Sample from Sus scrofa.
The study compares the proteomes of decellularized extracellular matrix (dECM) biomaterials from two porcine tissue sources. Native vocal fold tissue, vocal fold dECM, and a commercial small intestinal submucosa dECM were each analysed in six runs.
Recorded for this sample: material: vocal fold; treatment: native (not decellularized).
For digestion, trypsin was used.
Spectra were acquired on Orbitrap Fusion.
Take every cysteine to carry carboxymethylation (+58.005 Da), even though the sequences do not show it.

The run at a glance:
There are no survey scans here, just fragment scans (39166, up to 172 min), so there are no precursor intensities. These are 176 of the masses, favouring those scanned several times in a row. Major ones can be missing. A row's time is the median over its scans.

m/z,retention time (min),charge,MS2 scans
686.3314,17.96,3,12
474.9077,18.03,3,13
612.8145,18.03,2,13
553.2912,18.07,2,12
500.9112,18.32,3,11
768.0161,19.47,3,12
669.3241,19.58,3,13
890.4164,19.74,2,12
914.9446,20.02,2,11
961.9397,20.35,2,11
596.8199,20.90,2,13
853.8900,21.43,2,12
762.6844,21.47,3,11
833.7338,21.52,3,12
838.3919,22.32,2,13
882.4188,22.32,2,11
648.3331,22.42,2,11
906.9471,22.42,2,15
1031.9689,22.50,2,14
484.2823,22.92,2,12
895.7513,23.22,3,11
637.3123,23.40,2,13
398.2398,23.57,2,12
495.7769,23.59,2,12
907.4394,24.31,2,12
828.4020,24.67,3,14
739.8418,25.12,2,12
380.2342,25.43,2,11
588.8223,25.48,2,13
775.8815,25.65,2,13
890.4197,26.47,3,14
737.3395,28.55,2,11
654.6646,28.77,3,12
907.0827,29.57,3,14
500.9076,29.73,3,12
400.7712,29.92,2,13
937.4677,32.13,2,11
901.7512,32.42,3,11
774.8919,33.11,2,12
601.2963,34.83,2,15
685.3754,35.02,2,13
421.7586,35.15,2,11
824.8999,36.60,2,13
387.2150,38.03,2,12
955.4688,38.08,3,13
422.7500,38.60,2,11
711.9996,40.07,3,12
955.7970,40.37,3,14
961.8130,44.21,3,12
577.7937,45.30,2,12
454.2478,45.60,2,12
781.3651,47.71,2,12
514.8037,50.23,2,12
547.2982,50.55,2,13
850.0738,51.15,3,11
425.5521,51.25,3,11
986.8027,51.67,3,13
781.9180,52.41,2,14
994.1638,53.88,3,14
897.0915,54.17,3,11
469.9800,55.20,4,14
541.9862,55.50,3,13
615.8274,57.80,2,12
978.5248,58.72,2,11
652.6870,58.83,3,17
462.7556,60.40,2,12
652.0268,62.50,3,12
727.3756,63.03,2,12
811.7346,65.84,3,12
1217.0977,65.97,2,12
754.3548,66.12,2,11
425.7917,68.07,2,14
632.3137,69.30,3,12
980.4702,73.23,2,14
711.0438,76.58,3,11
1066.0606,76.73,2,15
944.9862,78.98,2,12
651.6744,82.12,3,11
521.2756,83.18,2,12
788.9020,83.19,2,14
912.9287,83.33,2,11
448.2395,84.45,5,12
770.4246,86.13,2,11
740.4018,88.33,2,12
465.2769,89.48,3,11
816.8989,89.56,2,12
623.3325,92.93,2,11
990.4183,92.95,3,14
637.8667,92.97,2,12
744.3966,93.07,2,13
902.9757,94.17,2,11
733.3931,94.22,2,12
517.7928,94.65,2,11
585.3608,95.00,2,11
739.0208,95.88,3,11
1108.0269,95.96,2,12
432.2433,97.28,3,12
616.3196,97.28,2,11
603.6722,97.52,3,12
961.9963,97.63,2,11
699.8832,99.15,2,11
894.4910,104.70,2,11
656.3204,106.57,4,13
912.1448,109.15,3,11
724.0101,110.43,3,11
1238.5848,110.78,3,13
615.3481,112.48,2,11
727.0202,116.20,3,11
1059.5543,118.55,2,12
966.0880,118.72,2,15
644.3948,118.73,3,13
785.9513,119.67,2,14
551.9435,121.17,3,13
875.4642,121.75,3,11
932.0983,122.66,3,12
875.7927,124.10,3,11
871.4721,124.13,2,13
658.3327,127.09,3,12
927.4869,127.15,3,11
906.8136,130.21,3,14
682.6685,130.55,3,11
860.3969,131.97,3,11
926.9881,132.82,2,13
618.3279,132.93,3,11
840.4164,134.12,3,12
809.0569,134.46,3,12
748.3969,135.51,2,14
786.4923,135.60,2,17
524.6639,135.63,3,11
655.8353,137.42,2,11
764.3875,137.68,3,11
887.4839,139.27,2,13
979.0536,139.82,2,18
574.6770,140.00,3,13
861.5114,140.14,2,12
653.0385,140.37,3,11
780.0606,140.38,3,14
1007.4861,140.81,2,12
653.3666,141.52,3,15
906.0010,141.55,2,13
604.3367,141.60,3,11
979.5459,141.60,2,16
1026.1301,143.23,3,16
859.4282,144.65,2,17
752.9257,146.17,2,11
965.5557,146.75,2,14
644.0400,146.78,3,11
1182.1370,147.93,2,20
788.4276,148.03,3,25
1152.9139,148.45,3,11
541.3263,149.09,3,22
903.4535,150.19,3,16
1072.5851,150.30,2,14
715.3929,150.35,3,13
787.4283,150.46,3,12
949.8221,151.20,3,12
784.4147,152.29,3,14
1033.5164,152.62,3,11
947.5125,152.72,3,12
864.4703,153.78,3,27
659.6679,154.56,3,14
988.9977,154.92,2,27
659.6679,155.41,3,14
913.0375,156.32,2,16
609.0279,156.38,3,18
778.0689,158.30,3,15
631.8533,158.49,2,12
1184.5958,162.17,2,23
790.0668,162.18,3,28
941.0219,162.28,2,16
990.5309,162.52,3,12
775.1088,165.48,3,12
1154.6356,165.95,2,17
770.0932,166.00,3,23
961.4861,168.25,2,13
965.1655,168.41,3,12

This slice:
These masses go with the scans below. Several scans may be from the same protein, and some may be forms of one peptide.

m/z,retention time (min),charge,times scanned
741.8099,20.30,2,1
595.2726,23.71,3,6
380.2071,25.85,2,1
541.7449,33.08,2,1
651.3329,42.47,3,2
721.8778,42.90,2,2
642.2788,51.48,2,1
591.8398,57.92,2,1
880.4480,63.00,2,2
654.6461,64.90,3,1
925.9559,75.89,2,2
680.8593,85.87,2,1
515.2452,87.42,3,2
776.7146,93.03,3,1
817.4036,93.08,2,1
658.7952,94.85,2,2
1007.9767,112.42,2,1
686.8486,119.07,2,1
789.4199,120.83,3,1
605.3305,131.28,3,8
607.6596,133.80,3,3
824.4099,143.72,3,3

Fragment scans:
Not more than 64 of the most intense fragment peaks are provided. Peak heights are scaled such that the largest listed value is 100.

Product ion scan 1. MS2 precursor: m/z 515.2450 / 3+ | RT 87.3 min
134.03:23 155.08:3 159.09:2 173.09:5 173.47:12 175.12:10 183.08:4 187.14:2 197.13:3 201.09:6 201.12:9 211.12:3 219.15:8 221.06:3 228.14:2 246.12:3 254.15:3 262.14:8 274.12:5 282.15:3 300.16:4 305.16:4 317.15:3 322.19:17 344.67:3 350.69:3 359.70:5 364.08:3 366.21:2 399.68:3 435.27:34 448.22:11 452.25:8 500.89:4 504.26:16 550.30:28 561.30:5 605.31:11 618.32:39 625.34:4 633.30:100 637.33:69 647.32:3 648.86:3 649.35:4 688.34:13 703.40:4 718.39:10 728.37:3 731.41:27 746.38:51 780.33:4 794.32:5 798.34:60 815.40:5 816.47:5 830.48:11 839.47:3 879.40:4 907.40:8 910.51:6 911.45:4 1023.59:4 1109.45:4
Best candidate: ARFEELCSDLFR
Match confidence: 99%
Next best: none
Protein: Heat shock 70 kDa protein 1B (HSPA1B, Q6S4N2) (or a close relative)
Marked peaks: 175.12 = y1; 322.19 = y2; 435.27 = y3; 550.30 = y4; 637.33 = y5; 798.34 = y6; 399.68 = y6^2; 228.14 = b2; 504.26 = b4; 633.30 = b5; 317.15 = b5^2; 746.38 = b6; 907.40 = b7; 1109.45 = b9; 305.16 = y2-NH3; 780.33 = y6-H2O; 211.12 = b2-NH3; 728.37 = b6-H2O; 605.31 = a5; 718.39 = a6; 879.40 = a7; 364.08 = int(CSD)

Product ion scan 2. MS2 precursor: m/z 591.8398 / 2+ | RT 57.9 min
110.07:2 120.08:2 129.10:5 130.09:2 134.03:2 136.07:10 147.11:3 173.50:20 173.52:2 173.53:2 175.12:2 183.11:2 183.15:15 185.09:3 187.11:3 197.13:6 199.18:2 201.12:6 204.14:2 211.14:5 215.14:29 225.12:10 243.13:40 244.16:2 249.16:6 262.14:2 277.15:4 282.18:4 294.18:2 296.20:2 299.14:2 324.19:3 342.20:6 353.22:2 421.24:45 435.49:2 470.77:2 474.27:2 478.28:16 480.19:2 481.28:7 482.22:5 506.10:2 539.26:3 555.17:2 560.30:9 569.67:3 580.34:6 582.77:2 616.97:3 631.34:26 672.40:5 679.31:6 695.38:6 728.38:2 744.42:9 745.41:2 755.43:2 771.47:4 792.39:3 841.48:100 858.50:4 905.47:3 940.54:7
Best candidate: ELVPIAAQVDK
Match confidence: 99%
Next best: none
Protein: Short-chain specific acyl-CoA dehydrogenase, mitochondrial (UNC119B, A0A8D0KGU2)
Marked peaks: 147.11 = y1; 262.14 = y2; 560.30 = y5; 631.34 = y6; 744.42 = y7; 841.48 = y8; 421.24 = y8^2; 940.54 = y9; 470.77 = y9^2; 243.13 = b2; 342.20 = b3; 129.10 = y1-H2O; 130.09 = y1-NH3; 225.12 = b2-H2O; 324.19 = b3-H2O; 215.14 = a2; 183.15 = int(PI-CO); 197.13 = int(VP); 211.14 = int(PI); 282.18 = int(PIA); 353.22 = int(PIAA); 481.28 = int(PIAAQ); 580.34 = int(PIAAQV)

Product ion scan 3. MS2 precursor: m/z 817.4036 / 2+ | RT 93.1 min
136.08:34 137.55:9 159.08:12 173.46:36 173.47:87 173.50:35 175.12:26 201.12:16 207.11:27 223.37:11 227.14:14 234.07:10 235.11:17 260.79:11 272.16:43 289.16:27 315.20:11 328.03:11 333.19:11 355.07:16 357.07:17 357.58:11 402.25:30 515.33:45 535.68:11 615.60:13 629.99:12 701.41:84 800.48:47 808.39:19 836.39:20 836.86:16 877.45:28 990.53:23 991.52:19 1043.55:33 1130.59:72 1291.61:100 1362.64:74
Best candidate: SALACSNEVWLLNR
Match confidence: 99%
Next best: none
Protein: Aminopeptidase N (ANPEP, P15145)
Marked peaks: 175.12 = y1; 289.16 = y2; 402.25 = y3; 515.33 = y4; 701.41 = y5; 800.48 = y6; 1043.55 = y8; 1130.59 = y9; 1291.61 = y10; 1362.64 = y11; 159.08 = b2; 272.16 = b3; 808.39 = precursor-H2O^2

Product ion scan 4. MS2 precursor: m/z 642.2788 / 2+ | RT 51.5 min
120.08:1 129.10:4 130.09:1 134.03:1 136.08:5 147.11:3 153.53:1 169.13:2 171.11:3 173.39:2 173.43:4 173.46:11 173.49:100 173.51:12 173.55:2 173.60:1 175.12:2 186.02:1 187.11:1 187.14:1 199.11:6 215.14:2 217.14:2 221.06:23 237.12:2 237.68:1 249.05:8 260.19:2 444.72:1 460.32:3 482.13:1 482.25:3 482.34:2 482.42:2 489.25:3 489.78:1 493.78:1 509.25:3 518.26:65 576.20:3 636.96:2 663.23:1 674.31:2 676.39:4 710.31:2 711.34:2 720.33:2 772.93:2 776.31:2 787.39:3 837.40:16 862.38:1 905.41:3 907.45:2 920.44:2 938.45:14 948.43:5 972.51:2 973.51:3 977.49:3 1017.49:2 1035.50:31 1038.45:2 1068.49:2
Best candidate: SCPTCTDSLLK
Match confidence: 99%
Next best: none
Protein: Inter-alpha-trypsin inhibitor heavy chain H3 (ITIH3, A0A8D1VC03)
Marked peaks: 147.11 = y1; 260.19 = y2; 460.32 = y4; 676.39 = y6; 837.40 = y7; 938.45 = y8; 1035.50 = y9; 518.26 = y9^2; 249.05 = b2; 129.10 = y1-H2O; 130.09 = y1-NH3; 920.44 = y8-H2O; 1017.49 = y9-H2O; 509.25 = y9-H2O^2; 221.06 = a2; 171.11 = int(PT-CO); 199.11 = int(PT); 576.20 = int(PTCTD); 663.23 = int(PTCTDS)

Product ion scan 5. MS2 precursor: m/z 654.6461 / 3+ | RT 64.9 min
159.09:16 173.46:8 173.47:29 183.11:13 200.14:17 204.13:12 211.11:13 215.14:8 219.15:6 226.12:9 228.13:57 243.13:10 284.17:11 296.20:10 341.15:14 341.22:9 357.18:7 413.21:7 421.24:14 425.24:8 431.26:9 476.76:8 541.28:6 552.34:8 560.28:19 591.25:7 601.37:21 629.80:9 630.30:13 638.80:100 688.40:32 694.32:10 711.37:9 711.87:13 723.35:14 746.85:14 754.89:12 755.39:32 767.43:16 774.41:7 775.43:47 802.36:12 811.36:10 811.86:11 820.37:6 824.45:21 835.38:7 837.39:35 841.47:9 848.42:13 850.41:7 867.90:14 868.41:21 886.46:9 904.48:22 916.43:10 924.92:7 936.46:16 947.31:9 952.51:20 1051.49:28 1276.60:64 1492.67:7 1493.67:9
Best candidate: INLESEPQDVNYFEHK
Match confidence: 99%
Next best: none
Protein: PDZ and LIM domain protein 3 (PDLIM3, Q6QGC0)
Marked peaks: 284.17 = y2; 413.21 = y3; 560.28 = y4; 723.35 = y5; 837.39 = y6; 936.46 = y7; 1051.49 = y8; 1276.60 = y10; 638.80 = y10^2; 1492.67 = y12; 746.85 = y12^2; 811.36 = y13^2; 867.90 = y14^2; 924.92 = y15^2; 228.13 = b2; 341.22 = b3; 820.37 = y6-NH3; 629.80 = y10-H2O^2; 630.30 = y10-NH3^2; 694.32 = y11-H2O^2; 802.36 = y13-H2O^2; 211.11 = b2-NH3; 200.14 = a2; 215.14 = int(LE-CO); 226.12 = int(PQ); 243.13 = int(LE); 341.15 = int(PQD); 357.18 = int(NLE); 811.86 = y13^2+i; 868.41 = y14^2+i; 1493.67 = y12+i

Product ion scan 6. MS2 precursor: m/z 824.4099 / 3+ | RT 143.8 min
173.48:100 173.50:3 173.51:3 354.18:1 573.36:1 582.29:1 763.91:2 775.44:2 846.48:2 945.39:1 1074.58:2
Best candidate: NAIDDGCVVPGAGAVEVAMAEALIK
Match confidence: 60%
Next best: none
Protein: T-complex protein 1 subunit zeta (CCT6A, A0A8D1NN34), if the peptide is right
Marked peaks: 573.36 = y5; 775.44 = y7; 846.48 = y8; 1074.58 = y10; 763.91 = y16^2; 945.39 = b9

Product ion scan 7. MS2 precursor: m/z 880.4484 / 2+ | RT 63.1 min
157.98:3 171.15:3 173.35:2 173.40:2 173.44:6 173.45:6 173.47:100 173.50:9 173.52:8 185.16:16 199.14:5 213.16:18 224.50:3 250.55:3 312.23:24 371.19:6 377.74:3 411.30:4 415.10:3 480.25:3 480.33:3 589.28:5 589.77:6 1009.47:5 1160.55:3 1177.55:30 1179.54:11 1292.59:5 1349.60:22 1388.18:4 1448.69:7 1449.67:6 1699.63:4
Best candidate: VIVVGN(deam)PANTNCLTASK
Match confidence: 90%
Next best: none
Protein: Malate dehydrogenase, cytoplasmic (MDH1, P11708)
Marked peaks: 1009.47 = y9; 1177.55 = y11; 589.28 = y11^2; 1292.59 = y12; 1349.60 = y13; 1448.69 = y14; 213.16 = b2; 312.23 = b3; 411.30 = b4; 185.16 = a2; 171.15 = int(VV-CO); 199.14 = int(VV); 371.19 = int(VVGN(deam))

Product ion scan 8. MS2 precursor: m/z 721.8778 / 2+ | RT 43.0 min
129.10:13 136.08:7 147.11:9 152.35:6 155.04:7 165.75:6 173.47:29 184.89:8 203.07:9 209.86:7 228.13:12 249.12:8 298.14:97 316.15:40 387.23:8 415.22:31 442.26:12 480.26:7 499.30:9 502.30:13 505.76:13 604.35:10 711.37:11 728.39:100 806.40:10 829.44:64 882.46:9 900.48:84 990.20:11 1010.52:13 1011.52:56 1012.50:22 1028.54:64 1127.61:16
Best candidate: DSLVQATPENIQK
Match confidence: 99%
Next best: none
Protein: Inter-alpha-trypsin inhibitor heavy chain H3 (ITIH3, A0A8D1VC03)
Marked peaks: 147.11 = y1; 502.30 = y4; 728.39 = y6; 829.44 = y7; 900.48 = y8; 1028.54 = y9; 1127.61 = y10; 203.07 = b2; 316.15 = b3; 415.22 = b4; 129.10 = y1-H2O; 711.37 = y6-NH3; 882.46 = y8-H2O; 1010.52 = y9-H2O; 1011.52 = y9-NH3; 505.76 = y9-H2O^2; 298.14 = b3-H2O; 228.13 = int(VQ)

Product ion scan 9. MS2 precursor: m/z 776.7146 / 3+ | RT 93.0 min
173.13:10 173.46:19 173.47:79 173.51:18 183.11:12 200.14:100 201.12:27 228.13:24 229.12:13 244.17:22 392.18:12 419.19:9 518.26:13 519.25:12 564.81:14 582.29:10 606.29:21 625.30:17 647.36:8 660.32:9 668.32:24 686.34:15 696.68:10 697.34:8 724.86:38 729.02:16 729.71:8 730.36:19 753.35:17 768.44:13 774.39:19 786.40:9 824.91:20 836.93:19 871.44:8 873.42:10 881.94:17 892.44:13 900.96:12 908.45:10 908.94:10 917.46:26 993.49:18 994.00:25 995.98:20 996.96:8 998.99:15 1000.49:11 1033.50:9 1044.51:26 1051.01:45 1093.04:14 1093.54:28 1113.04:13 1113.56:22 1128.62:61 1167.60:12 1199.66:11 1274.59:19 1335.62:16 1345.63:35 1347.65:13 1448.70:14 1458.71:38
Best candidate: NIDGQQTIIACIESHQFQPK
Match confidence: 99%
Next best: none
Protein: F-actin-capping protein subunit alpha-1 (CAPZA1, A0PFK5)
Marked peaks: 244.17 = y2; 647.36 = y5; 871.44 = y7; 1000.49 = y8; 1113.56 = y9; 1274.59 = y10; 1345.63 = y11; 1458.71 = y12; 786.40 = y13^2; 836.93 = y14^2; 900.96 = y15^2; 993.49 = y17^2; 1051.01 = y18^2; 228.13 = b2; 892.44 = y15-NH3^2; 200.14 = a2; 994.00 = y17^2+i

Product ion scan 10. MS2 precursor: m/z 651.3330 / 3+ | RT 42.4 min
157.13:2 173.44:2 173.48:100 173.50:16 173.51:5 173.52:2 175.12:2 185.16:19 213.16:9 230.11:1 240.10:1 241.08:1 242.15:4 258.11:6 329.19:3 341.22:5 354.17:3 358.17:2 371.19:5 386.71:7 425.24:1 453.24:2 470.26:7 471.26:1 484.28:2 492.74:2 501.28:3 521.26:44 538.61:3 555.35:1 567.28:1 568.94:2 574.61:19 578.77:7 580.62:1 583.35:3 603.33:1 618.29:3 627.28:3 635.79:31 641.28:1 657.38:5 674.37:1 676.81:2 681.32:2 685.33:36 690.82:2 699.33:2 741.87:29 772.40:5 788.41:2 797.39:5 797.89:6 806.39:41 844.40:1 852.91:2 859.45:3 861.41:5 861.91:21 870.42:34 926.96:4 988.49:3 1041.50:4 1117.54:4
Best candidate: VLQELVNDGPDDRPAGTR
Match confidence: 99%
Next best: none
Protein: PDZ and LIM domain protein 3 (PDLIM3, Q6QGC0)
Marked peaks: 175.12 = y1; 501.28 = y5; 657.38 = y6; 329.19 = y6^2; 772.40 = y7; 386.71 = y7^2; 492.74 = y9^2; 1041.50 = y10; 521.26 = y10^2; 578.77 = y11^2; 635.79 = y12^2; 685.33 = y13^2; 741.87 = y14^2; 806.39 = y15^2; 870.42 = y16^2; 580.62 = y16^3; 926.96 = y17^2; 213.16 = b2; 341.22 = b3; 470.26 = b4; 583.35 = b5; 627.28 = y12-NH3^2; 676.81 = y13-NH3^2; 797.39 = y15-H2O^2; 861.41 = y16-H2O^2; 861.91 = y16-NH3^2; 453.24 = b4-NH3; 185.16 = a2; 555.35 = a5; 230.11 = int(AGT); 240.10 = int(QE-H2O); 242.15 = int(LQ); 258.11 = int(QE); 371.19 = int(LQE); 484.28 = int(LQEL); 797.89 = y15-H2O^2+i

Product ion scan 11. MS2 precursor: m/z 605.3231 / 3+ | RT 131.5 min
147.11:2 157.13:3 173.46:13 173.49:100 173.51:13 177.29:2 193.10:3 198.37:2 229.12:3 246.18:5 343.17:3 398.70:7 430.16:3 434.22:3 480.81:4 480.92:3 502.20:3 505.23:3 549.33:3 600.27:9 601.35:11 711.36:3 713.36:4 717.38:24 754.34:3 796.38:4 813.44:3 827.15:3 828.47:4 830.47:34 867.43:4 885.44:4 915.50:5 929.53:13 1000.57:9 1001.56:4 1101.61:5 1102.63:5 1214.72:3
Best candidate: GDQEAVITAVLDNLEVK
Match confidence: 99%
Next best: none
Protein: Beta-1,3-galactosyl-O-glycosyl-glycoprotein beta-1,6-N-acetylglucosaminyltransferase 3 (GCNT3, A0A4X1TNM9)
Marked peaks: 147.11 = y1; 246.18 = y2; 717.38 = y6; 830.47 = y7; 929.53 = y8; 1000.57 = y9; 1101.61 = y10; 1214.72 = y11; 430.16 = b4; 600.27 = b6; 713.36 = b7; 885.44 = b9; 813.44 = y7-NH3; 796.38 = b8-H2O; 867.43 = b9-H2O; 343.17 = int(LDN)

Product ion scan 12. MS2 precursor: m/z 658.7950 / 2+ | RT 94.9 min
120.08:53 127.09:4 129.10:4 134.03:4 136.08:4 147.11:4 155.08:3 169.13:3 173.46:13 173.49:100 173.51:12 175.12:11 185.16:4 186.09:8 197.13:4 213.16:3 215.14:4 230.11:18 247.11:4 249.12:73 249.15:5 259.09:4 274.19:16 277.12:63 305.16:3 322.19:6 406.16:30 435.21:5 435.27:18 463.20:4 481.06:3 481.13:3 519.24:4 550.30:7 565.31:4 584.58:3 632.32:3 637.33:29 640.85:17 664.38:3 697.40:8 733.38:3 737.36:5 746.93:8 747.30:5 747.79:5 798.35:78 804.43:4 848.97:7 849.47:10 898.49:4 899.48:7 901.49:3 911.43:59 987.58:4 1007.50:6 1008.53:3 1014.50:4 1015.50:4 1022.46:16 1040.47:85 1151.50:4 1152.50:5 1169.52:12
Relative to scan 1, this peptide measures about 227.14 Da lighter. Shared peaks include that scan's y1, y2, y3, y4, y5 and y6. Shifted by that mass: that scan's b4 to 277.12 (b2 here), b5 to 406.16 (b3 here), b6 to 519.24 (b4 here).
Best candidate: FEELCSDLFR
Match confidence: 99%
Next best: none
Protein: Heat shock 70 kDa protein 1B (HSPA1B, Q6S4N2) (or a close relative)
Marked peaks: 175.12 = y1; 322.19 = y2; 435.27 = y3; 550.30 = y4; 637.33 = y5; 798.35 = y6; 911.43 = y7; 1040.47 = y8; 1169.52 = y9; 277.12 = b2; 406.16 = b3; 519.24 = b4; 305.16 = y2-NH3; 1022.46 = y8-H2O; 1151.50 = y9-H2O; 249.12 = a2; 259.09 = int(EE); 120.08 = imm(F); 1152.50 = y9-H2O+i

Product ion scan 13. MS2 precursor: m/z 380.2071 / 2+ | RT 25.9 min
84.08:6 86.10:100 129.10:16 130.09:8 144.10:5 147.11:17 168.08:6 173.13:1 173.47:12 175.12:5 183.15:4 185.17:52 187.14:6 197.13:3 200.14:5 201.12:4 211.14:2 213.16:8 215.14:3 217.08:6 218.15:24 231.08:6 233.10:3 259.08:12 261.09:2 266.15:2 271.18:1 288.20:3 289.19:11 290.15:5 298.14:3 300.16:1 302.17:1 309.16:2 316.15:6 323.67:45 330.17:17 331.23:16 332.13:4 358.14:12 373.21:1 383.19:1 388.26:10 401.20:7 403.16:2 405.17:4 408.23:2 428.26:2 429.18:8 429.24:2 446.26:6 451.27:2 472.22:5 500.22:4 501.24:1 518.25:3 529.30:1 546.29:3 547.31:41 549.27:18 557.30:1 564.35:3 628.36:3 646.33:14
Best candidate: LPCVAAK
Match confidence: 99%
Next best: none
Protein: Citrate synthase, mitochondrial (CS, P00889)
Marked peaks: 147.11 = y1; 218.15 = y2; 289.19 = y3; 388.26 = y4; 549.27 = y5; 646.33 = y6; 323.67 = y6^2; 211.14 = b2; 129.10 = y1-H2O; 130.09 = y1-NH3; 200.14 = y2-H2O; 201.12 = y2-NH3; 271.18 = y3-H2O; 183.15 = a2; 231.08 = int(PC-CO); 233.10 = int(CV-CO); 259.08 = int(PC); 261.09 = int(CV); 332.13 = int(CVA); 358.14 = int(PCV); 403.16 = int(CVAA); 429.18 = int(PCVA); 500.22 = int(PCVAA); 84.08 = imm(K-NH3); 86.10 = imm(L/I)

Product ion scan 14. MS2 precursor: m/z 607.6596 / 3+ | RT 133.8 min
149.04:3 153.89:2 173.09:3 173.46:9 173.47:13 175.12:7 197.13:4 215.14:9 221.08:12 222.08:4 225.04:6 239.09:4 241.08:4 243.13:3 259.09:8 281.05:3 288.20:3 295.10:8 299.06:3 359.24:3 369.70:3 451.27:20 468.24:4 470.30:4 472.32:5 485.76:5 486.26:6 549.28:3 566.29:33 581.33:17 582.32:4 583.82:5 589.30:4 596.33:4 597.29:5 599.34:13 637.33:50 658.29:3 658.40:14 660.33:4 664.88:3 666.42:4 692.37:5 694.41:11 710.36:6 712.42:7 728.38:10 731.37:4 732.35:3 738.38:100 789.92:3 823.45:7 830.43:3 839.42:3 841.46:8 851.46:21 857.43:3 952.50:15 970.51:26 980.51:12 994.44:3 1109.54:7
Best candidate: EIKDIIEEITADYIR
Match confidence: 99%
Next best: none
Protein: IQ motif containing GTPase activating protein 2 (IQGAP2, A0A8D2A983)
Marked peaks: 175.12 = y1; 288.20 = y2; 451.27 = y3; 566.29 = y4; 637.33 = y5; 738.38 = y6; 369.70 = y6^2; 851.46 = y7; 980.51 = y8; 1109.54 = y9; 789.92 = y13^2; 243.13 = b2; 486.26 = b4; 599.34 = b5; 712.42 = b6; 841.46 = b7; 970.51 = b8; 485.76 = b8^2; 468.24 = b4-H2O; 581.33 = b5-H2O; 694.41 = b6-H2O; 823.45 = b7-H2O; 952.50 = b8-H2O; 583.82 = b10-H2O^2; 215.14 = a2; 241.08 = int(EE-H2O); 259.09 = int(EE); 470.30 = int(IKDI)
Another precursor seems to contribute: TASEMVLADDNFSTIVAAVEEGR (4+, m/z 607.04): 173.09 = b2; 589.30 = y5; 660.33 = y6; 731.37 = y7; 732.35 = b7; 830.43 = y8

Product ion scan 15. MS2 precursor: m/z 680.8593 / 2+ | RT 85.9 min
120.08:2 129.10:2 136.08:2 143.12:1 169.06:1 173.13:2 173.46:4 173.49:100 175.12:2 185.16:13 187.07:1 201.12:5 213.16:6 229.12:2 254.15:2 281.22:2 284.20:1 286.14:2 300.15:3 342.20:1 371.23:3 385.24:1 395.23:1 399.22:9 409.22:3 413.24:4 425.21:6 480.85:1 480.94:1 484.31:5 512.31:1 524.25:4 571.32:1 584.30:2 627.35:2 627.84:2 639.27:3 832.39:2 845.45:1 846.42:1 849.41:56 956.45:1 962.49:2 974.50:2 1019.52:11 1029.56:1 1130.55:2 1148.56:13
Best candidate: IVEGLPIN(deam)DFSR
Match confidence: 99%
Next best: none
Protein: Malate dehydrogenase, cytoplasmic (MDH1, P11708)
Marked peaks: 175.12 = y1; 409.22 = y3; 524.25 = y4; 639.27 = y5; 849.41 = y7; 425.21 = y7^2; 962.49 = y8; 1019.52 = y9; 1148.56 = y10; 213.16 = b2; 342.20 = b3; 399.22 = b4; 512.31 = b5; 832.39 = y7-NH3; 1130.55 = y10-H2O; 185.16 = a2; 371.23 = a4; 484.31 = a5; 169.06 = int(EG-H2O); 187.07 = int(EG); 201.12 = int(VE-CO); 229.12 = int(VE); 286.14 = int(VEG); 300.15 = int(EGL); 120.08 = imm(F)

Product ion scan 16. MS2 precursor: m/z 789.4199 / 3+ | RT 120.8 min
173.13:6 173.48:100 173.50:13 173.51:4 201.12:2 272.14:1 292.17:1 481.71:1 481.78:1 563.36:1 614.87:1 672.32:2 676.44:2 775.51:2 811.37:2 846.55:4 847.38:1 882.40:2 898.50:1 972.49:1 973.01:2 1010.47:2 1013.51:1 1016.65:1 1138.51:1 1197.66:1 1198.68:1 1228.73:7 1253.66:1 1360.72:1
Best candidate: YKDFGEAAQQPDGLAVLGVFLK
Match confidence: 90%
Next best: none
Protein: Carbonic anhydrase (CA2, A0A8D0JUY7)
Marked peaks: 563.36 = y5; 676.44 = y6; 775.51 = y7; 846.55 = y8; 1016.65 = y10; 1228.73 = y12; 614.87 = y12^2; 292.17 = b2; 811.37 = b7; 882.40 = b8; 1010.47 = b9; 1138.51 = b10

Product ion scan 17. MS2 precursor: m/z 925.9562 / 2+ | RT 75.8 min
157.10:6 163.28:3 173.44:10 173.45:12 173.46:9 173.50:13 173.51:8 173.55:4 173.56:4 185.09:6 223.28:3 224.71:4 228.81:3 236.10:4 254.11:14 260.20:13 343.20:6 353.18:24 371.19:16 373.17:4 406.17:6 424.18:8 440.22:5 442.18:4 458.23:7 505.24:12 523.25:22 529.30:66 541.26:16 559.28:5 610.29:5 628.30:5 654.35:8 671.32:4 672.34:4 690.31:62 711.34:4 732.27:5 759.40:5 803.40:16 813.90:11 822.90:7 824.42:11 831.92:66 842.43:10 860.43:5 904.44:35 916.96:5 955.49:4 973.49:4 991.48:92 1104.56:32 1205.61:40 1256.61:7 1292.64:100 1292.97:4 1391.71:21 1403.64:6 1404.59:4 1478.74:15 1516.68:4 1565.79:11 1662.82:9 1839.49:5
Best candidate: STPSSVSTLSTICPGDLK
Match confidence: 99%
Next best: none
Protein: PDZ and LIM domain protein 3 (PDLIM3, Q6QGC0)
Marked peaks: 260.20 = y2; 529.30 = y5; 690.31 = y6; 803.40 = y7; 904.44 = y8; 991.48 = y9; 1104.56 = y10; 1205.61 = y11; 1292.64 = y12; 1391.71 = y13; 1478.74 = y14; 1662.82 = y16; 831.92 = y16^2; 373.17 = b4; 559.28 = b6; 822.90 = y16-H2O^2; 541.26 = b6-H2O; 628.30 = b7-H2O; 842.43 = b9-H2O; 916.96 = precursor-H2O^2; 157.10 = int(PS-CO); 185.09 = int(PS); 371.19 = int(PSSV); 458.23 = int(PSSVS)

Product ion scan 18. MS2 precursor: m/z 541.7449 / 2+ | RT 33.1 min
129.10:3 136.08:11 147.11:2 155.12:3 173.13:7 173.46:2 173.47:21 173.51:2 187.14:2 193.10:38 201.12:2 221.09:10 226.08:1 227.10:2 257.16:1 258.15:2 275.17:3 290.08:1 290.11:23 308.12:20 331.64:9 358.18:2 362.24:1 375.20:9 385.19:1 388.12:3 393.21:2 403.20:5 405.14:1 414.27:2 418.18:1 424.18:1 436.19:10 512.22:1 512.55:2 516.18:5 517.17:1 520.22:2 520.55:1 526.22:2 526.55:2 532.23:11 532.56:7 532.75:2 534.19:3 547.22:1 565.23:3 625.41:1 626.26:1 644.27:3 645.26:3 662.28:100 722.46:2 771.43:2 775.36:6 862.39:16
Best candidate: GYSIPECQK
Match confidence: 99%
Next best: none
Protein: Citrate synthase, mitochondrial (CS, P00889)
Marked peaks: 147.11 = y1; 275.17 = y2; 436.19 = y3; 565.23 = y4; 662.28 = y5; 331.64 = y5^2; 775.36 = y6; 862.39 = y7; 221.09 = b2; 308.12 = b3; 129.10 = y1-H2O; 257.16 = y2-H2O; 258.15 = y2-NH3; 418.18 = y3-H2O; 547.22 = y4-H2O; 644.27 = y5-H2O; 645.26 = y5-NH3; 290.11 = b3-H2O; 403.20 = b4-H2O; 193.10 = a2; 173.13 = int(SI-CO); 201.12 = int(SI); 227.10 = int(PE); 290.08 = int(CQ); 388.12 = int(PEC); 516.18 = int(PECQ); 136.08 = imm(Y)

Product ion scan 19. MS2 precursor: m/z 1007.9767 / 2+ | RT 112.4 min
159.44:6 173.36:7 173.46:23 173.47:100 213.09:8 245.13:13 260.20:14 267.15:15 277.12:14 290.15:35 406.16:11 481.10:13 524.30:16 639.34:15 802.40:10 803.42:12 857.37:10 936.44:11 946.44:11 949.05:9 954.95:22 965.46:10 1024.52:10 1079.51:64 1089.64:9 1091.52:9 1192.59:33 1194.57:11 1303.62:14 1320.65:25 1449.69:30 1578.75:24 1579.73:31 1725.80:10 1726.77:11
Best candidate: AAFFEEQINYYDTYIK
Match confidence: 99%
Next best: none
Protein: IQ motif containing GTPase activating protein 2 (IQGAP2, A0A8D2A983)
Marked peaks: 260.20 = y2; 524.30 = y4; 639.34 = y5; 802.40 = y6; 965.46 = y7; 1079.51 = y8; 1192.59 = y9; 1320.65 = y10; 1449.69 = y11; 1578.75 = y12; 1725.80 = y13; 290.15 = b3; 936.44 = b8; 1303.62 = y10-NH3; 277.12 = int(FE); 406.16 = int(FEE)

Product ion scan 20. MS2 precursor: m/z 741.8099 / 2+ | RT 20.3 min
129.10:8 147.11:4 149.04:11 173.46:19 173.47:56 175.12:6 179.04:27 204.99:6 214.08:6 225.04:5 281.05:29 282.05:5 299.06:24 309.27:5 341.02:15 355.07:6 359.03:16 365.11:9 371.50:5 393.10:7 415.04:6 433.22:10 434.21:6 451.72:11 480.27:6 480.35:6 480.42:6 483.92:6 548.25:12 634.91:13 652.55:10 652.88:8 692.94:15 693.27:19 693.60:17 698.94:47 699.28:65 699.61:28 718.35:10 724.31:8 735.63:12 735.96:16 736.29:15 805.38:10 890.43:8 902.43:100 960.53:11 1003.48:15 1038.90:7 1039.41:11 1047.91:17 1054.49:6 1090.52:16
Best candidate: SSGCSTPSGIDGGSGR
Match confidence: 99%
Next best: none
Protein: PDZ and LIM domain protein 3 (PDLIM3, Q6QGC0)
Marked peaks: 175.12 = y1; 433.22 = y5; 548.25 = y6; 718.35 = y8; 805.38 = y9; 902.43 = y10; 451.72 = y10^2; 1003.48 = y11; 1090.52 = y12; 393.10 = b4; 214.08 = b3-H2O; 365.11 = a4

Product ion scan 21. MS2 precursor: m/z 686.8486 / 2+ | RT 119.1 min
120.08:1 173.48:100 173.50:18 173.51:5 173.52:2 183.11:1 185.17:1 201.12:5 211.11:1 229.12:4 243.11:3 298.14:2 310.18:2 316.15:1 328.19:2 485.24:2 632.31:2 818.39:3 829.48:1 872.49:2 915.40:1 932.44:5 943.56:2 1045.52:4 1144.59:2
Best candidate: EVVLNWFIEHS
Match confidence: 99%
Next best: none
Protein: Aminopeptidase N (ANPEP, P15145)
Marked peaks: 243.11 = y2; 485.24 = y4; 632.31 = y5; 818.39 = y6; 932.44 = y7; 1045.52 = y8; 1144.59 = y9; 229.12 = b2; 328.19 = b3; 915.40 = y7-NH3; 211.11 = b2-H2O; 310.18 = b3-H2O; 201.12 = a2; 120.08 = imm(F)

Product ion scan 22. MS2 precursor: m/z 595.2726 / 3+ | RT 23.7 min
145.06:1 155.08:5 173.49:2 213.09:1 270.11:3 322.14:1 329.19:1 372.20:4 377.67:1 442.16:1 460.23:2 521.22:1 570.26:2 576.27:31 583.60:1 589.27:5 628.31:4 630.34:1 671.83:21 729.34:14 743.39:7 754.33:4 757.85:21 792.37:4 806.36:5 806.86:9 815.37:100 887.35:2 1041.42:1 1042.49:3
Best candidate: none found

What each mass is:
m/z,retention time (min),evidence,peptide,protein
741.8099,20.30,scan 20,SSGCSTPSGIDGGSGR,PDLIM3
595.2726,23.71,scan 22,unknown,-
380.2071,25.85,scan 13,LPCVAAK,CS
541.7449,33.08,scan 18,GYSIPECQK,CS
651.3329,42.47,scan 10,VLQELVNDGPDDRPAGTR,PDLIM3
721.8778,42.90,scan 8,DSLVQATPENIQK,ITIH3
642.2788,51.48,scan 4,SCPTCTDSLLK,ITIH3
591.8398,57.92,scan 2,ELVPIAAQVDK,UNC119B
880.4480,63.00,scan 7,VIVVGN(deam)PANTNCLTASK,MDH1
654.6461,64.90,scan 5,INLESEPQDVNYFEHK,PDLIM3
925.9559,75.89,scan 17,STPSSVSTLSTICPGDLK,PDLIM3
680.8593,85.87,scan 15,IVEGLPIN(deam)DFSR,MDH1
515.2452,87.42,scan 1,ARFEELCSDLFR,HSPA1B (or a close relative)
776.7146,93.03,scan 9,NIDGQQTIIACIESHQFQPK,CAPZA1
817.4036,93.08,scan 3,SALACSNEVWLLNR,ANPEP
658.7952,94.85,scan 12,FEELCSDLFR,HSPA1B (or a close relative)
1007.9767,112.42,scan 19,AAFFEEQINYYDTYIK,IQGAP2
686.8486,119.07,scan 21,EVVLNWFIEHS,ANPEP
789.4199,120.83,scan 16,YKDFGEAAQQPDGLAVLGVFLK,CA2
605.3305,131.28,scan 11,GDQEAVITAVLDNLEVK,GCNT3
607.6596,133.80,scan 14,EIKDIIEEITADYIR,IQGAP2
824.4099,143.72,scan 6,NAIDDGCVVPGAGAVEVAMAEALIK (uncertain),"CCT6A, if the peptide is right"

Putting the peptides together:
- Scans 1 and 12: 2 peptides of Heat shock 70 kDa protein 1B (HSPA1B, Q6S4N2). These scans cover residues 300-311 of its 641 residues. Each could also come from a close relative.
- Scans 3 and 21: 2 peptides of Aminopeptidase N (ANPEP, P15145). These scans cover residues 827-840 and 953-963 of its 963 residues.
- Scans 4 and 8: 2 peptides of Inter-alpha-trypsin inhibitor heavy chain H3 (ITIH3, A0A8D1VC03). These scans cover residues 235-245 and 334-346 of its 908 residues.
- Scans 5, 10, 17 and 20: 4 peptides of PDZ and LIM domain protein 3 (PDLIM3, Q6QGC0). These scans cover residues 103-118, 132-165 and 256-273 of its 365 residues.
- Scans 7 and 15: 2 peptides of Malate dehydrogenase, cytoplasmic (MDH1, P11708). These scans cover residues 126-142 and 299-310 of its 334 residues.
- Scans 13 and 18: 2 peptides of Citrate synthase, mitochondrial (CS, P00889). These scans cover residues 95-103 and 209-215 of its 464 residues.
- Scans 14 and 19: 2 peptides of IQ motif containing GTPase activating protein 2 (IQGAP2, A0A8D2A983). These scans cover residues 639-653 and 1432-1447 of its 1575 residues.